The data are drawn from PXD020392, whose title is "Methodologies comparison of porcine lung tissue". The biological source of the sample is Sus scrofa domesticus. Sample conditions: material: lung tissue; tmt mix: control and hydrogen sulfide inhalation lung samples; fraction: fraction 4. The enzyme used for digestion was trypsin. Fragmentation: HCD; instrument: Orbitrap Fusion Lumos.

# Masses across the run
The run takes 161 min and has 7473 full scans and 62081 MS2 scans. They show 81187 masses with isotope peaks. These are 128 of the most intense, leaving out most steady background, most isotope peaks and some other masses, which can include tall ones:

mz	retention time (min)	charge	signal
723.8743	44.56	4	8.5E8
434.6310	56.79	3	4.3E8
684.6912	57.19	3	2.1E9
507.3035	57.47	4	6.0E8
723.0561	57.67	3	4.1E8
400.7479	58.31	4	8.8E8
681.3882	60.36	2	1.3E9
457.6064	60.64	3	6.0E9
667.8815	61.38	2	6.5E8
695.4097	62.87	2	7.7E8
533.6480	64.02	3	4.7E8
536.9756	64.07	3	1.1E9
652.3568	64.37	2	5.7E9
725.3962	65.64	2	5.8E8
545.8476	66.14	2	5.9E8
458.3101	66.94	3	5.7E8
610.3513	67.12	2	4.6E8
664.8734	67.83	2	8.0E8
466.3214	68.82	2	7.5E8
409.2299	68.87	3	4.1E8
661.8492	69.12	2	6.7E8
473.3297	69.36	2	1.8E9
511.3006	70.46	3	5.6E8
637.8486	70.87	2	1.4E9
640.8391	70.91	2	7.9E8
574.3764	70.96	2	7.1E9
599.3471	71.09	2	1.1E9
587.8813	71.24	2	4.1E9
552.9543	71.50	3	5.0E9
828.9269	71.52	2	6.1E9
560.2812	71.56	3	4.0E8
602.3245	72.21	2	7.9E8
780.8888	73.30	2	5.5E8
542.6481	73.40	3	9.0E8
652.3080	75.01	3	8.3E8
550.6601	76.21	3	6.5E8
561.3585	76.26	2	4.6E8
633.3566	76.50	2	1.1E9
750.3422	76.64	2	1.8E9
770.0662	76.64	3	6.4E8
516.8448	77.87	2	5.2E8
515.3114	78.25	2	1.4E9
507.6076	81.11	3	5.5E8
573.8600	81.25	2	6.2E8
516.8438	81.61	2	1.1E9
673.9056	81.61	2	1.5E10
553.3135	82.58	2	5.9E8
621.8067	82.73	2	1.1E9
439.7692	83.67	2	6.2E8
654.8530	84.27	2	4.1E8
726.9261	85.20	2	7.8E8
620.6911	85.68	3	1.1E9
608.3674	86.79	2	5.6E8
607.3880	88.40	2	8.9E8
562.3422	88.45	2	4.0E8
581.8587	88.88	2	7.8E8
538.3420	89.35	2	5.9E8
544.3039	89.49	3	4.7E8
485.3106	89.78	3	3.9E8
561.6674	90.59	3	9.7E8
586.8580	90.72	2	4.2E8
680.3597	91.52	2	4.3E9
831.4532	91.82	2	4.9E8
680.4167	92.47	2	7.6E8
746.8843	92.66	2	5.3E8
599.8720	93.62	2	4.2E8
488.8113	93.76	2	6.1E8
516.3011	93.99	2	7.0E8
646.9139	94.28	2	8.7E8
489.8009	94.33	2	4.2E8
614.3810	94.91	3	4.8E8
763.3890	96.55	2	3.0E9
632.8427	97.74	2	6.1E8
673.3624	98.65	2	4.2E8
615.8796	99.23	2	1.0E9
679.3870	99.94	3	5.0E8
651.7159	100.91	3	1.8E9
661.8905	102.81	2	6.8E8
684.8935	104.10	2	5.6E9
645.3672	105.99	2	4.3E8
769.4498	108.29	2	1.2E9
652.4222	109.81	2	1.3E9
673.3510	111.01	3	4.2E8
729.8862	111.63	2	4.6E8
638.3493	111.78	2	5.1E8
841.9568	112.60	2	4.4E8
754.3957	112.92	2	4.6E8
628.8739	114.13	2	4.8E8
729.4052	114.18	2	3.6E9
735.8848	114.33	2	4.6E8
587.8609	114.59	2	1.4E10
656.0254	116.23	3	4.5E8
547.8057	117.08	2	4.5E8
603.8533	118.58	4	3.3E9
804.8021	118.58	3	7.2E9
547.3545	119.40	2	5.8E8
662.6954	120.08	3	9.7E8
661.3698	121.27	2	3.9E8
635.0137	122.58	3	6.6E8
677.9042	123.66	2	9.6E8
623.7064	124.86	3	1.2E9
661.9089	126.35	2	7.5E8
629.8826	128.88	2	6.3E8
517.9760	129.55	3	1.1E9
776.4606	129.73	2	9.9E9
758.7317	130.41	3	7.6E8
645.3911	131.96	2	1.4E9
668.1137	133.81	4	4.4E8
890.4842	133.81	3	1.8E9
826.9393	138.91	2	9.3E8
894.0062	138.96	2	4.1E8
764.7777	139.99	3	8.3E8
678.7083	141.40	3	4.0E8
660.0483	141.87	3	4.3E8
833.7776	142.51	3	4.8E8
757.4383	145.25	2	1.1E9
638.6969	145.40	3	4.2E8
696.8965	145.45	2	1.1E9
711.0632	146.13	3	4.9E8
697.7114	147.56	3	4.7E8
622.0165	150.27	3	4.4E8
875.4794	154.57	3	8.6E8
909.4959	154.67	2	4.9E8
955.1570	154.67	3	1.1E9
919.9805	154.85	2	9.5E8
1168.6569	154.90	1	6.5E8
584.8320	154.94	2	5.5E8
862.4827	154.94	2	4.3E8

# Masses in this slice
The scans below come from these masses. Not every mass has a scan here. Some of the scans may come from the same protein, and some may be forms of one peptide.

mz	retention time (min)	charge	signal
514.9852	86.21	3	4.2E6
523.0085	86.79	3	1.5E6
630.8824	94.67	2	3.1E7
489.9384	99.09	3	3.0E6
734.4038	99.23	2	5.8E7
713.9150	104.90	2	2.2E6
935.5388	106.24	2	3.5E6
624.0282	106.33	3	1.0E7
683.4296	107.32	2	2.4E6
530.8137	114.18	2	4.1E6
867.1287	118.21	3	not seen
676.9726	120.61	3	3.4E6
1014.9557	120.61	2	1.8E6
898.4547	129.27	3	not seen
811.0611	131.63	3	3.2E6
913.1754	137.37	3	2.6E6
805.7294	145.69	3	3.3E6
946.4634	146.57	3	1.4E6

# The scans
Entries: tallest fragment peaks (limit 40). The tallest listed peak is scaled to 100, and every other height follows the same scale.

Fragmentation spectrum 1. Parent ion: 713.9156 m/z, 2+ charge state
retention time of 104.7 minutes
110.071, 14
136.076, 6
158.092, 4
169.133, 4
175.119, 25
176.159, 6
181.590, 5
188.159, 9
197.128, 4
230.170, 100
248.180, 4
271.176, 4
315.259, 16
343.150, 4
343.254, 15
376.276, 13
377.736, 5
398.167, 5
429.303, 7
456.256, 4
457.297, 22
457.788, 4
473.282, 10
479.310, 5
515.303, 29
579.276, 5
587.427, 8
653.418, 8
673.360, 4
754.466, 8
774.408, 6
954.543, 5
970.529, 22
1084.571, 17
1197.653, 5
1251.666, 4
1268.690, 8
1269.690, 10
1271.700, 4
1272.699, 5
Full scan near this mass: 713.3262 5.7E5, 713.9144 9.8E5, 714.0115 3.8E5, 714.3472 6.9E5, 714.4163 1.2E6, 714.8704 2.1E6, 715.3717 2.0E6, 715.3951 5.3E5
Proposed peptide: (+229.16)-INPVTAENALR, probability 0.99
Protein: Neurobeachin like 1 (A0A4X1V4K3)
Peak annotations:
158.09 → y1-NH3
169.13 → PV-CO internal
175.12 → y1
197.13 → PV internal
230.17 → tag ion
271.18 → y2-NH3
315.26 → a1
343.25 → b1
429.30 → a2
456.26 → y4-NH3
457.30 → b2
473.28 → y4
653.42 → b4
673.36 → y6
754.47 → b5
774.41 → y7
954.54 → b7
970.53 → y9
1084.57 → y10

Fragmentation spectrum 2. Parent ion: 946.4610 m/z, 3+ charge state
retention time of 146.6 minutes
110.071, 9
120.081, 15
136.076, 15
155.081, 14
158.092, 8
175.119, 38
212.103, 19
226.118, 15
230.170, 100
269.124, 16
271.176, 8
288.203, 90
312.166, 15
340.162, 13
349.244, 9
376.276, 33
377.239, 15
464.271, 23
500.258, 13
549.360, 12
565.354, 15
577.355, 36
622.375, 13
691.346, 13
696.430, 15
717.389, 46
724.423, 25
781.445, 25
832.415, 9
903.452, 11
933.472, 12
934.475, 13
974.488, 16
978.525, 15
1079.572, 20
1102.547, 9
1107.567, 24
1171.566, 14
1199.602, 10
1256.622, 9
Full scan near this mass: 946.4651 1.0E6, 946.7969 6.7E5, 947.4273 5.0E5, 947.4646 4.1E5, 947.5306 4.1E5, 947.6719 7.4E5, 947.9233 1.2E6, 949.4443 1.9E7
Proposed peptide: (+229.16)-FSLFGM(+15.99)GGEPGGGAAGPGAAADGGTVDLR, probability 0.99
Protein: Golgi-resident adenosine 3',5'-bisphosphate 3'-phosphatase (BPNT2, F1RT67)
Peak annotations:
120.08 → Imm-F
155.08 → PG internal
158.09 → y1-NH3
175.12 → y1
212.10 → PGG internal
226.12 → AGP internal
230.17 → tag ion
269.12 → PGGG internal
271.18 → y2-NH3
288.20 → y2
340.16 → PGGGA internal
349.24 → a1
377.24 → b1
464.27 → b2
549.36 → a3
577.36 → b3
696.43 → a4
717.39 → y7
724.42 → b4
781.45 → b5
832.42 → y8
903.45 → y9
974.49 → y10
978.53 → b8-CH4SO
1102.55 → y12
1107.57 → b9-CH4SO
1171.57 → b9
1199.60 → y13
1256.62 → y14

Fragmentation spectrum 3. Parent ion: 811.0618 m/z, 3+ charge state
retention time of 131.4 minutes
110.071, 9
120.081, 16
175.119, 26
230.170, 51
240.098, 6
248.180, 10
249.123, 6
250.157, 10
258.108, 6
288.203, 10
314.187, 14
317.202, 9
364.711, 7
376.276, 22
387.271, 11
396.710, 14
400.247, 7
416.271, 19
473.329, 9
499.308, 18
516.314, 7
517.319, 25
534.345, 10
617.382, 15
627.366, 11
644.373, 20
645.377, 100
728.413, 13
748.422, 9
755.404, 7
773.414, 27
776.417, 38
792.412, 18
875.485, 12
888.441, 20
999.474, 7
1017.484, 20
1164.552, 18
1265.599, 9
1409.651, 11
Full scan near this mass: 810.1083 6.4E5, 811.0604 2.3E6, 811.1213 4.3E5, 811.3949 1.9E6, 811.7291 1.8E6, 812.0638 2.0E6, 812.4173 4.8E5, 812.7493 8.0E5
Proposed peptide: (+229.16)-SVTQMVM(+15.99)GSTFEDEQEVIR, probability 0.90; or (+229.16)-SVTQM(+15.99)VMGSTFEDEQEVIR, probability 0.10
Protein: Neurobeachin like 1 (A0A4X1V4K3)
Peak annotations for the leading candidate:
120.08 → Imm-F
175.12 → y1
230.17 → tag ion
240.10 → EQ-H2O internal
249.12 → TF internal
258.11 → EQ internal
288.20 → y2
317.20 → b1
387.27 → y3
416.27 → b2
499.31 → b3-H2O
516.31 → y4
517.32 → b3
617.38 → a4
627.37 → b4-H2O
644.37 → y5
645.38 → b4
748.42 → a5
755.40 → y6-H2O
773.41 → y6
776.42 → b5
875.49 → b6
888.44 → y7
999.47 → y8-H2O
1017.48 → y8
1164.55 → y9
1265.60 → y10
1409.65 → y12

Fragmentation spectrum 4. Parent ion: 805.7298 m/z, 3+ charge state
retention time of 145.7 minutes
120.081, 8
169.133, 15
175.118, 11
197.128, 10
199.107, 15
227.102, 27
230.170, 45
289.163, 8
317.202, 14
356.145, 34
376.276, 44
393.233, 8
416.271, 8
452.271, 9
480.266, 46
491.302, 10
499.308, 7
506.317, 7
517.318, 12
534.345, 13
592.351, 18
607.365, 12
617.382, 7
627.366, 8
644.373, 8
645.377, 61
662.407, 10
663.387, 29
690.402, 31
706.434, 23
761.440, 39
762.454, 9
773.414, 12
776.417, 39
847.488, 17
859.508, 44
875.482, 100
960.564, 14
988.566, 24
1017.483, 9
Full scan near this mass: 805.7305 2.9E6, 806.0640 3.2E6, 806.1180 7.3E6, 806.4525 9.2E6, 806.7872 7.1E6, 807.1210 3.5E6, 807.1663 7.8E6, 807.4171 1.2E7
Relative to scan 3, this peptide measures about 16.00 Da lighter. Shared peaks include scan 3's b3, b4, b5, b6, y1, y5, y6 and y8.
Proposed peptide: (+229.16)-SVTQMVMGSTFEDEQEVIR, probability 0.99
Protein: Neurobeachin like 1 (A0A4X1V4K3)
Peak annotations:
120.08 → Imm-F
175.12 → y1
230.17 → tag ion
317.20 → b1
416.27 → b2
499.31 → b3-H2O
517.32 → b3
617.38 → a4
627.37 → b4-H2O
644.37 → y5
645.38 → b4
773.41 → y6
776.42 → b5
847.49 → a6
875.48 → b6
1017.48 → y8
Probable co-eluting peptide: (+229.16)-SYPIANIPEELTPVATDK(+229.16) (3+), giving y1 376.28, b2 480.27, y2 491.30, y3 592.35, y4 663.39, b4 690.40, b5 761.44, y5 762.45, y6 859.51, b7 988.57

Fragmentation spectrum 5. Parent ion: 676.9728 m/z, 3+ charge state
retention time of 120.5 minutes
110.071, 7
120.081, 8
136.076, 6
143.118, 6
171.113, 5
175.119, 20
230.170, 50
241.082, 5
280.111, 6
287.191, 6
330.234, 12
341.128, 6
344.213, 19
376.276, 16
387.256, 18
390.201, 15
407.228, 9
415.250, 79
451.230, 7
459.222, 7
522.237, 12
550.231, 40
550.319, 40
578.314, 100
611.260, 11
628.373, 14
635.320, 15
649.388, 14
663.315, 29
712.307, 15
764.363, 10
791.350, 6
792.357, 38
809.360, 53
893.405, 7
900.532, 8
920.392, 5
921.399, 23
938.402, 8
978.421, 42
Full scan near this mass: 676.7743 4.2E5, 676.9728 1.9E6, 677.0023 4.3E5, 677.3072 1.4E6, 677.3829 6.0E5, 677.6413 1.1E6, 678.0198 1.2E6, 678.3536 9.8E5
Proposed peptide: (+229.16)-C(+57.02)C(+57.02)LEEGLEPTC(+57.02)FER, probability 0.99
Protein: Flavin-containing monooxygenase 1 (FMO1, P16549)
Peak annotations:
120.08 → Imm-F
143.12 → GL-CO internal
171.11 → GL internal
175.12 → y1
230.17 → tag ion
390.20 → b1
451.23 → y3
522.24 → a2
550.23 → b2
611.26 → y4
635.32 → a3
663.32 → b3
712.31 → y5
764.36 → a4
791.35 → y6-H2O
792.36 → b4
809.36 → y6
893.41 → a5
920.39 → y7-H2O
921.40 → b5
938.40 → y7
978.42 → b6

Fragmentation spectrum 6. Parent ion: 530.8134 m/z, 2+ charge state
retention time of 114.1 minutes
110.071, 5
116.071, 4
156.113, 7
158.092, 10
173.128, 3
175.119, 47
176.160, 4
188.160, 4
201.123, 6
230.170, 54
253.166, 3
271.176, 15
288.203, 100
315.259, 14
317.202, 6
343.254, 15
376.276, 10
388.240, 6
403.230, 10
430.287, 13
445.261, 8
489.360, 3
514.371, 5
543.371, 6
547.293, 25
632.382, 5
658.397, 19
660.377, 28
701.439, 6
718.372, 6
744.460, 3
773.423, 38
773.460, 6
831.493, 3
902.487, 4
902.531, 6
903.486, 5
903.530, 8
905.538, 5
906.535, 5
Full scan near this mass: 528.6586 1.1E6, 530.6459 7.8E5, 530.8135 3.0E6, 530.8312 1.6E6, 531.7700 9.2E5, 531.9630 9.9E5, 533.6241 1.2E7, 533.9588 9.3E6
Proposed peptide: (+229.16)-LSLDDIR, probability 0.70; or (+229.16)-ISLDDLR, probability 0.30
Protein: Neurobeachin like 1 (A0A4X1V4K3)
Peak annotations for the leading candidate:
158.09 → y1-NH3
173.13 → SL-CO internal
175.12 → y1
201.12 → SL internal
230.17 → tag ion
271.18 → y2-NH3
288.20 → y2
315.26 → a1
343.25 → b1
403.23 → y3
430.29 → b2
543.37 → b3
658.40 → b4
718.37 → y6
773.42 → b5

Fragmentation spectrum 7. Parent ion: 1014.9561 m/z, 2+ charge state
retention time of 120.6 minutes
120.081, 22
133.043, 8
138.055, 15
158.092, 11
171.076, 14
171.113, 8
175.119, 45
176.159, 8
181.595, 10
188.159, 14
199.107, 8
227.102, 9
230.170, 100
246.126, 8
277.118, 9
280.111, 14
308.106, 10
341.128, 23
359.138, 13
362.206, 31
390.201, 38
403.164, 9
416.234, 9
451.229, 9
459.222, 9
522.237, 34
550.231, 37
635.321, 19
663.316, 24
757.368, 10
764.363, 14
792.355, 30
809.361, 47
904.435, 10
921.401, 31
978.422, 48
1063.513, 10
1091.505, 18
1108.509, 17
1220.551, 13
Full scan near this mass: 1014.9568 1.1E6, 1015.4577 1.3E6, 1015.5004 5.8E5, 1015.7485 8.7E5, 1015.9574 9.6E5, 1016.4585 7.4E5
The same neutral mass as scan 5, in a different charge state and at about the same time. Shared peaks include scan 5's b2, b3, b4, b5, b6, y1, y3 and y6.
Proposed peptide: (+229.16)-C(+57.02)C(+57.02)LEEGLEPTC(+57.02)FER, probability 0.99
Protein: Flavin-containing monooxygenase 1 (FMO1, P16549)
Peak annotations:
120.08 → Imm-F
133.04 → Imm-C(cam)
158.09 → y1-NH3
171.11 → GL internal
175.12 → y1
199.11 → PT internal
227.10 → EP internal
230.17 → tag ion
277.12 → FE internal
280.11 → C(+57.02)F-CO internal
308.11 → C(+57.02)F internal
341.13 → PTC(+57.02)-H2O internal
359.14 → PTC(+57.02) internal
362.21 → a1
390.20 → b1
403.16 → C(+57.02)LE internal
451.23 → y3
522.24 → a2
550.23 → b2
635.32 → a3
663.32 → b3
764.36 → a4
792.36 → b4
809.36 → y6
921.40 → b5
978.42 → b6
1063.51 → a7
1091.51 → b7
1108.51 → y9
1220.55 → b8

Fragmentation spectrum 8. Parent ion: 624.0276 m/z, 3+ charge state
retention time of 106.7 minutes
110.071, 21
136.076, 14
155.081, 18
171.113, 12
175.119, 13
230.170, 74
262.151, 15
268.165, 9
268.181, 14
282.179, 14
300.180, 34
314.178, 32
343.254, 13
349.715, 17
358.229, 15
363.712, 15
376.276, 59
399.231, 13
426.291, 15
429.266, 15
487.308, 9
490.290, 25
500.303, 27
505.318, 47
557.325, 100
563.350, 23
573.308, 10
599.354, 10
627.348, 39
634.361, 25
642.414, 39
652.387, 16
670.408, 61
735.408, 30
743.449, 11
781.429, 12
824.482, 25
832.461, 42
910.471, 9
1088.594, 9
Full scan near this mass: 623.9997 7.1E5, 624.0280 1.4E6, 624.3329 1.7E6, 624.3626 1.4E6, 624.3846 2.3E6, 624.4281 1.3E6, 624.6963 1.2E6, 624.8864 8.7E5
Proposed peptide: (+229.16)-QAAGIPGITPTEEK(+229.16), probability 0.99
Protein: Neurobeachin like 1 (A0A4X1V4K3)
Peak annotations:
155.08 → PG internal
171.11 → GI internal
230.17 → tag ion
268.17 → GIP internal
358.23 → b1
376.28 → y1
429.27 → b2
487.31 → y2-H2O
500.30 → b3
505.32 → y2
557.33 → b4
634.36 → y3
642.41 → a5
670.41 → b5
735.41 → y4
824.48 → b7
832.46 → y5
Probable co-eluting peptide: (+229.16)-LM(+15.99)HVAYEEFEK(+229.16) (3+), giving b2 490.29, b3 627.35, y3 652.39, y4 781.43, y5 910.47

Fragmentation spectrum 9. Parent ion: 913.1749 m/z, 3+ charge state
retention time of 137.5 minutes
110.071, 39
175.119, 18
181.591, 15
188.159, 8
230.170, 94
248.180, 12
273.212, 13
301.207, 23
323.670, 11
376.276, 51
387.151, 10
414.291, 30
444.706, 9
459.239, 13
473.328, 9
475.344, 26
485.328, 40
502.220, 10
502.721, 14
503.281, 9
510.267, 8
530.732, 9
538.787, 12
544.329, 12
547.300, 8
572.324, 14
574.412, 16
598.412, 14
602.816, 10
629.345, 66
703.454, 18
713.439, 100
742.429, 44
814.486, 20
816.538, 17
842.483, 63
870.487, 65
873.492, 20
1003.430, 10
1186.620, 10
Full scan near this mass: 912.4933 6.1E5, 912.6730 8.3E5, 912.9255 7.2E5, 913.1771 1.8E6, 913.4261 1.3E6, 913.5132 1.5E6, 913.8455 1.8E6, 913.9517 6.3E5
Proposed peptide: (+229.16)-DNLGIQHSQPSSDSLLLEVVK(+229.16), probability 0.99
Protein: Neurobeachin like 1 (A0A4X1V4K3)
Peak annotations:
110.07 → Imm-H
230.17 → tag ion
376.28 → y1
387.15 → PSSD internal
459.24 → b2
475.34 → y2
538.79 → b8-H2O++
544.33 → a3
572.32 → b3
574.41 → y3
602.82 → b9-H2O++
629.35 → b4
703.45 → y4
742.43 → b5
816.54 → y5
870.49 → b6

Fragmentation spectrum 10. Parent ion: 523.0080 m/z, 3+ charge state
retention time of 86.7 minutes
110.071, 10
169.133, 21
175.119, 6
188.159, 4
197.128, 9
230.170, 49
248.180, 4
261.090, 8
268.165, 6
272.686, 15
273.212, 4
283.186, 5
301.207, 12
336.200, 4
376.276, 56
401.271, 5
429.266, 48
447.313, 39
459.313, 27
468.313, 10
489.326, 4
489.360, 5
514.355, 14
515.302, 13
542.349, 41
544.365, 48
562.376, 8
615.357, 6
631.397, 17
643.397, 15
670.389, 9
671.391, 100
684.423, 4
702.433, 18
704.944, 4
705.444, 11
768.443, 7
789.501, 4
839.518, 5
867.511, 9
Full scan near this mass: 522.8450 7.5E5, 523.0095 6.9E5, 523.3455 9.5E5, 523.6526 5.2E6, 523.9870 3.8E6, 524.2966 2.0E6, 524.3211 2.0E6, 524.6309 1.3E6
Proposed peptide: (+229.16)-VRPPVGGISVK(+229.16), probability 0.60
Protein: Ribosomal protein S6 kinase related (RSKR, A0A8D0PTF3), if the peptide is right
Peak annotations:
230.17 → tag ion
272.69 → y3-H2O++
283.19 → b3-NH3++
376.28 → y1
468.31 → b2-NH3
544.37 → y3-H2O
562.38 → y3
789.50 → y6
Probable co-eluting peptide: (+229.16)-AQLEPVASPAK(+229.16) (3+), giving b2 429.27, y2 447.31, b3 542.35, y4 631.40, b4 671.39, y5 702.43, b5 768.44, b6 867.51

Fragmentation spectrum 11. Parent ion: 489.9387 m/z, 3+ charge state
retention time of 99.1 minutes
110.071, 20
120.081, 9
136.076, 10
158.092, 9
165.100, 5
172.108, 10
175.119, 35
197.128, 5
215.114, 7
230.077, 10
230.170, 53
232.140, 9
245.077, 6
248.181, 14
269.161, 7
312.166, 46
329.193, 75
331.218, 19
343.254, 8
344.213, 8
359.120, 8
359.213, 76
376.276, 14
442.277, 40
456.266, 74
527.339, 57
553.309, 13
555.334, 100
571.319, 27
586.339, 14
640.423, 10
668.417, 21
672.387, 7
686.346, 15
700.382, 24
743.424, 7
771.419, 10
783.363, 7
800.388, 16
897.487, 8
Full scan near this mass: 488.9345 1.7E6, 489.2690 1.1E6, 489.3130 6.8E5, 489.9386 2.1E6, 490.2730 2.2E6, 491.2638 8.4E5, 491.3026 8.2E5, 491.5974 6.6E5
Proposed peptide: (+229.16)-EPVLNDELPGR, probability 0.99
Protein: Flavin-containing monooxygenase 1 (FMO1, P16549)
Peak annotations:
158.09 → y1-NH3
165.10 → y3++
175.12 → y1
197.13 → PV internal
215.11 → y2-NH3
230.08 → ND internal
230.17 → tag ion
232.14 → y2
245.08 → DE internal
312.17 → y3-NH3
329.19 → y3
331.22 → a1
359.12 → NDE internal
359.21 → b1
442.28 → y4
456.27 → b2
527.34 → a3
553.31 → y5-H2O
555.33 → b3
571.32 → y5
640.42 → a4
668.42 → b4
686.35 → y6
783.36 → y7-NH3
800.39 → y7
897.49 → b6

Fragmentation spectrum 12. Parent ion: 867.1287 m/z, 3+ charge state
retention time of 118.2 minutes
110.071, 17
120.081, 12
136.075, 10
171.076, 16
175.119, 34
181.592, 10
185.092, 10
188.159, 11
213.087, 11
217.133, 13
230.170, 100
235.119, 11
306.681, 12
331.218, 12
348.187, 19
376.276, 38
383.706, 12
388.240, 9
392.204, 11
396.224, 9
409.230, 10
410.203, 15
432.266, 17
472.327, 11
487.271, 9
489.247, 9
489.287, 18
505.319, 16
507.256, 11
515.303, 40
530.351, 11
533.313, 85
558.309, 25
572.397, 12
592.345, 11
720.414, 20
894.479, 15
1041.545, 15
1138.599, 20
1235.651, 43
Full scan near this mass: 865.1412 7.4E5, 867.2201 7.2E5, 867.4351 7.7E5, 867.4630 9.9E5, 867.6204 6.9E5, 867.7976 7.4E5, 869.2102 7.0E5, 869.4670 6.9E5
Proposed peptide: (+229.16)-TTTPPPSQIPDPPFSSPITPHR, probability 0.90
Protein: Neurobeachin like 1 (A0A4X1V4K3)
Peak annotations:
110.07 → Imm-H
120.08 → Imm-F
175.12 → y1
185.09 → PS internal
213.09 → PD internal
230.17 → tag ion
235.12 → PH internal
331.22 → b1
392.20 → y3-NH3
409.23 → y3
410.20 → PPSQ internal
432.27 → b2
505.32 → a3
507.26 → PPPSQ internal
515.30 → b3-H2O
533.31 → b3
720.41 → y6
894.48 → y8
1041.55 → y9
1138.60 → y10
1235.65 → y11

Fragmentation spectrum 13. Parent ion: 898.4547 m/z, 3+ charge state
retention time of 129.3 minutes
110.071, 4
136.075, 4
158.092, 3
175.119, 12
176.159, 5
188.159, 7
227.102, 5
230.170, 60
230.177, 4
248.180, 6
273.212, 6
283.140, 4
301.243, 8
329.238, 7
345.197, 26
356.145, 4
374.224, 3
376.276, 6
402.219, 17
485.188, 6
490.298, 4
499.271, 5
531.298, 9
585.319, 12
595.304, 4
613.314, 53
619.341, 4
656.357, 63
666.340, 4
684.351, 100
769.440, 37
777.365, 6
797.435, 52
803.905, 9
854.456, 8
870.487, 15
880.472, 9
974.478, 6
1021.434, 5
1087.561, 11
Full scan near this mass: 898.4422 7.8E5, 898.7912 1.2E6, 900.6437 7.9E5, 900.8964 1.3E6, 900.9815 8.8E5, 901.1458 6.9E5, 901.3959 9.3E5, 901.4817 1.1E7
Proposed peptide: (+229.16)-VSDMDEDK(+229.16)LDLPEEEITTR, probability 0.90
Protein: Neurobeachin like 1 (A0A4X1V4K3)
Peak annotations:
158.09 → y1-NH3
175.12 → y1
230.17 → tag ion
301.24 → a1
329.24 → b1
490.30 → y4
531.30 → b3
619.34 → y5
777.37 → b5
803.91 → b10++
974.48 → y8
1021.43 → b7
1087.56 → y9

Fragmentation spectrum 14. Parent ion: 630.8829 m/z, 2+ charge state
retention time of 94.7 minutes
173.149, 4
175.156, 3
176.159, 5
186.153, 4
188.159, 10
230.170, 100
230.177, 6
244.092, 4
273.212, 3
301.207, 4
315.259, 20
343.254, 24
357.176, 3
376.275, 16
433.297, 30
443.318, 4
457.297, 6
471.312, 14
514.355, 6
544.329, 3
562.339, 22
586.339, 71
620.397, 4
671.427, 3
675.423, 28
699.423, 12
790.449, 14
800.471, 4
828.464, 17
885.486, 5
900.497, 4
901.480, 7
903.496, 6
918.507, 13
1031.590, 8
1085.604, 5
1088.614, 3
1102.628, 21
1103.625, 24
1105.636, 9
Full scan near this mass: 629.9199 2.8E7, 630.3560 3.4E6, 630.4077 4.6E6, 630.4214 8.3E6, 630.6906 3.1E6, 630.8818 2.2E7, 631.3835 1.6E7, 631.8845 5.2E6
Proposed peptide: (+229.16)-LQDIEGK(+229.16), probability 0.99
Protein: Neurobeachin like 1 (A0A4X1V4K3)
Peak annotations:
230.17 → tag ion
244.09 → QD internal
315.26 → a1
343.25 → b1
357.18 → QDI internal
376.28 → y1
433.30 → y2
443.32 → a2
471.31 → b2
544.33 → y3-H2O
562.34 → y3
586.34 → b3
671.43 → a4
675.42 → y4
699.42 → b4
790.45 → y5
800.47 → a5
828.46 → b5
885.49 → b6
900.50 → y6-H2O
901.48 → y6-NH3
918.51 → y6

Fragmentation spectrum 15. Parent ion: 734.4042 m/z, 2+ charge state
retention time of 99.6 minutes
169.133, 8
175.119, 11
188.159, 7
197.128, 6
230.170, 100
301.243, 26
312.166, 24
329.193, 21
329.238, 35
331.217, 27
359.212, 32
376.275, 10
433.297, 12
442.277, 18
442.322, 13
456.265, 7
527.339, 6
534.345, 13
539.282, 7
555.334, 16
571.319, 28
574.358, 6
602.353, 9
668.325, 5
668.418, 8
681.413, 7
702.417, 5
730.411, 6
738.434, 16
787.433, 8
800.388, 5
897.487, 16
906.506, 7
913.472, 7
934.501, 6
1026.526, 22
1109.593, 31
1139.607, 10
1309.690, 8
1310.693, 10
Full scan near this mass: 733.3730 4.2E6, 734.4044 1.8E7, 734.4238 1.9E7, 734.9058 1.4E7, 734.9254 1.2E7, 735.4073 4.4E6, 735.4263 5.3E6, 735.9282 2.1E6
The same neutral mass as scan 11, at another charge and at about the same time. Recurring here: scan 11's b3, b4, b6, y1, y3, y4, y5 and y7.
Proposed peptide: (+229.16)-EPVLNDELPGR, probability 0.99
Protein: Flavin-containing monooxygenase 1 (FMO1, P16549)
Peak annotations:
169.13 → PV-CO internal
175.12 → y1
197.13 → PV internal
230.17 → tag ion
312.17 → y3-NH3
329.19 → y3
331.22 → a1
359.21 → b1
442.28 → y4
456.27 → b2
527.34 → a3
539.28 → PVLND internal
555.33 → b3
571.32 → y5
668.33 → PVLNDE internal
668.42 → b4
800.39 → y7
897.49 → b6
913.47 → y8
1026.53 → b7
1109.59 → y10
1139.61 → b8
Probable co-eluting peptide: (+229.16)-VIC(+57.02)QGFTGK(+229.16) (2+), giving y1 376.28, y2 433.30, b2 442.32, y3 534.35, b3 602.35, y4 681.41, b4 730.41, y5 738.43, b5 787.43, b6 934.50

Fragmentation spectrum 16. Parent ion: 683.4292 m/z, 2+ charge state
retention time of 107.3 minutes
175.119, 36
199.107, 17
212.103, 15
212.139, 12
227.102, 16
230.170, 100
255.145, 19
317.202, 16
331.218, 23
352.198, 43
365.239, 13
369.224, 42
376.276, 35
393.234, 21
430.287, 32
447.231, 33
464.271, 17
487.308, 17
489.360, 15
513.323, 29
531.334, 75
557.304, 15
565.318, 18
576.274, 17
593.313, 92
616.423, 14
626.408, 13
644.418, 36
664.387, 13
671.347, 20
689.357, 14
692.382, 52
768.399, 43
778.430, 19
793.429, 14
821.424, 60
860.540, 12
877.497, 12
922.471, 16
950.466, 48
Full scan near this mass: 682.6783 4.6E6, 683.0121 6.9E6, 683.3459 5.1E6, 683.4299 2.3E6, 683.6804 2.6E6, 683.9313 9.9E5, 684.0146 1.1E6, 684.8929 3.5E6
Proposed peptide: (+229.16)-YLGSQVLK(+229.16), probability 0.90
Protein: Neurobeachin like 1 (A0A4X1V4K3)
Peak annotations:
230.17 → tag ion
365.24 → a1
376.28 → y1
393.23 → b1
489.36 → y2
778.43 → b5
860.54 → y6
877.50 → b6
Probable co-eluting peptide: (+229.16)-SFEVEEVETPNSTPPR (3+), giving y1 175.12, y3 369.22, b2 464.27, y5 557.30, b3 593.31, y6 671.35, b4 692.38, y7 768.40, b5 821.42, b6 950.47

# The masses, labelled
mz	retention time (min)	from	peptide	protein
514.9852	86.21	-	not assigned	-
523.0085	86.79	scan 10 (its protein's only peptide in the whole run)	(+229.16)-VRPPVGGISVK(+229.16) (uncertain)	RSKR, if the peptide is right (rests on one peptide)
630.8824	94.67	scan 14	(+229.16)-LQDIEGK(+229.16)	Neurobeachin like 1 (A0A4X1V4K3)
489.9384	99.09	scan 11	(+229.16)-EPVLNDELPGR	FMO1
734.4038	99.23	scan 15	(+229.16)-EPVLNDELPGR	FMO1
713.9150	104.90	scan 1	(+229.16)-INPVTAENALR	Neurobeachin like 1 (A0A4X1V4K3)
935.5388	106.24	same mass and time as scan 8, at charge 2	(+229.16)-QAAGIPGITPTEEK(+229.16)	Neurobeachin like 1 (A0A4X1V4K3)
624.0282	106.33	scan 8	(+229.16)-QAAGIPGITPTEEK(+229.16)	Neurobeachin like 1 (A0A4X1V4K3)
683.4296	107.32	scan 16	(+229.16)-YLGSQVLK(+229.16)	Neurobeachin like 1 (A0A4X1V4K3)
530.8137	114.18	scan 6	(+229.16)-LSLDDIR (I or L uncertain)	Neurobeachin like 1 (A0A4X1V4K3)
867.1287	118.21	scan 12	(+229.16)-TTTPPPSQIPDPPFSSPITPHR	Neurobeachin like 1 (A0A4X1V4K3)
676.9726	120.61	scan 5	(+229.16)-C(+57.02)C(+57.02)LEEGLEPTC(+57.02)FER	FMO1
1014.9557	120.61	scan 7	(+229.16)-C(+57.02)C(+57.02)LEEGLEPTC(+57.02)FER	FMO1
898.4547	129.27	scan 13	(+229.16)-VSDMDEDK(+229.16)LDLPEEEITTR	Neurobeachin like 1 (A0A4X1V4K3)
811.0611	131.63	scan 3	(+229.16)-SVTQMVM(+15.99)GSTFEDEQEVIR (site uncertain)	Neurobeachin like 1 (A0A4X1V4K3)
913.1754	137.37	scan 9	(+229.16)-DNLGIQHSQPSSDSLLLEVVK(+229.16)	Neurobeachin like 1 (A0A4X1V4K3)
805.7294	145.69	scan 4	(+229.16)-SVTQMVMGSTFEDEQEVIR	Neurobeachin like 1 (A0A4X1V4K3)
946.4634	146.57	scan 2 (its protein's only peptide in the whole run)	(+229.16)-FSLFGM(+15.99)GGEPGGGAAGPGAAADGGTVDLR	BPNT2 (rests on one peptide)

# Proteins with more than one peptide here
- Scans 1, 3, 4, 6, 8, 9, 12, 13, 14 and 16: 9 peptides of Neurobeachin like 1 (A0A4X1V4K3). These scans cover residues 751-772, 1094-1100, 1543-1553, 1863-1883, 1887-1905, 2611-2618, 2696-2709, 2843-2861 and 3014-3020 of its 3130 residues.
- Scans 5, 7, 11 and 15: 2 peptides of Flavin-containing monooxygenase 1 (FMO1, P16549). These scans cover residues 20-33 and 281-291 of its 532 residues.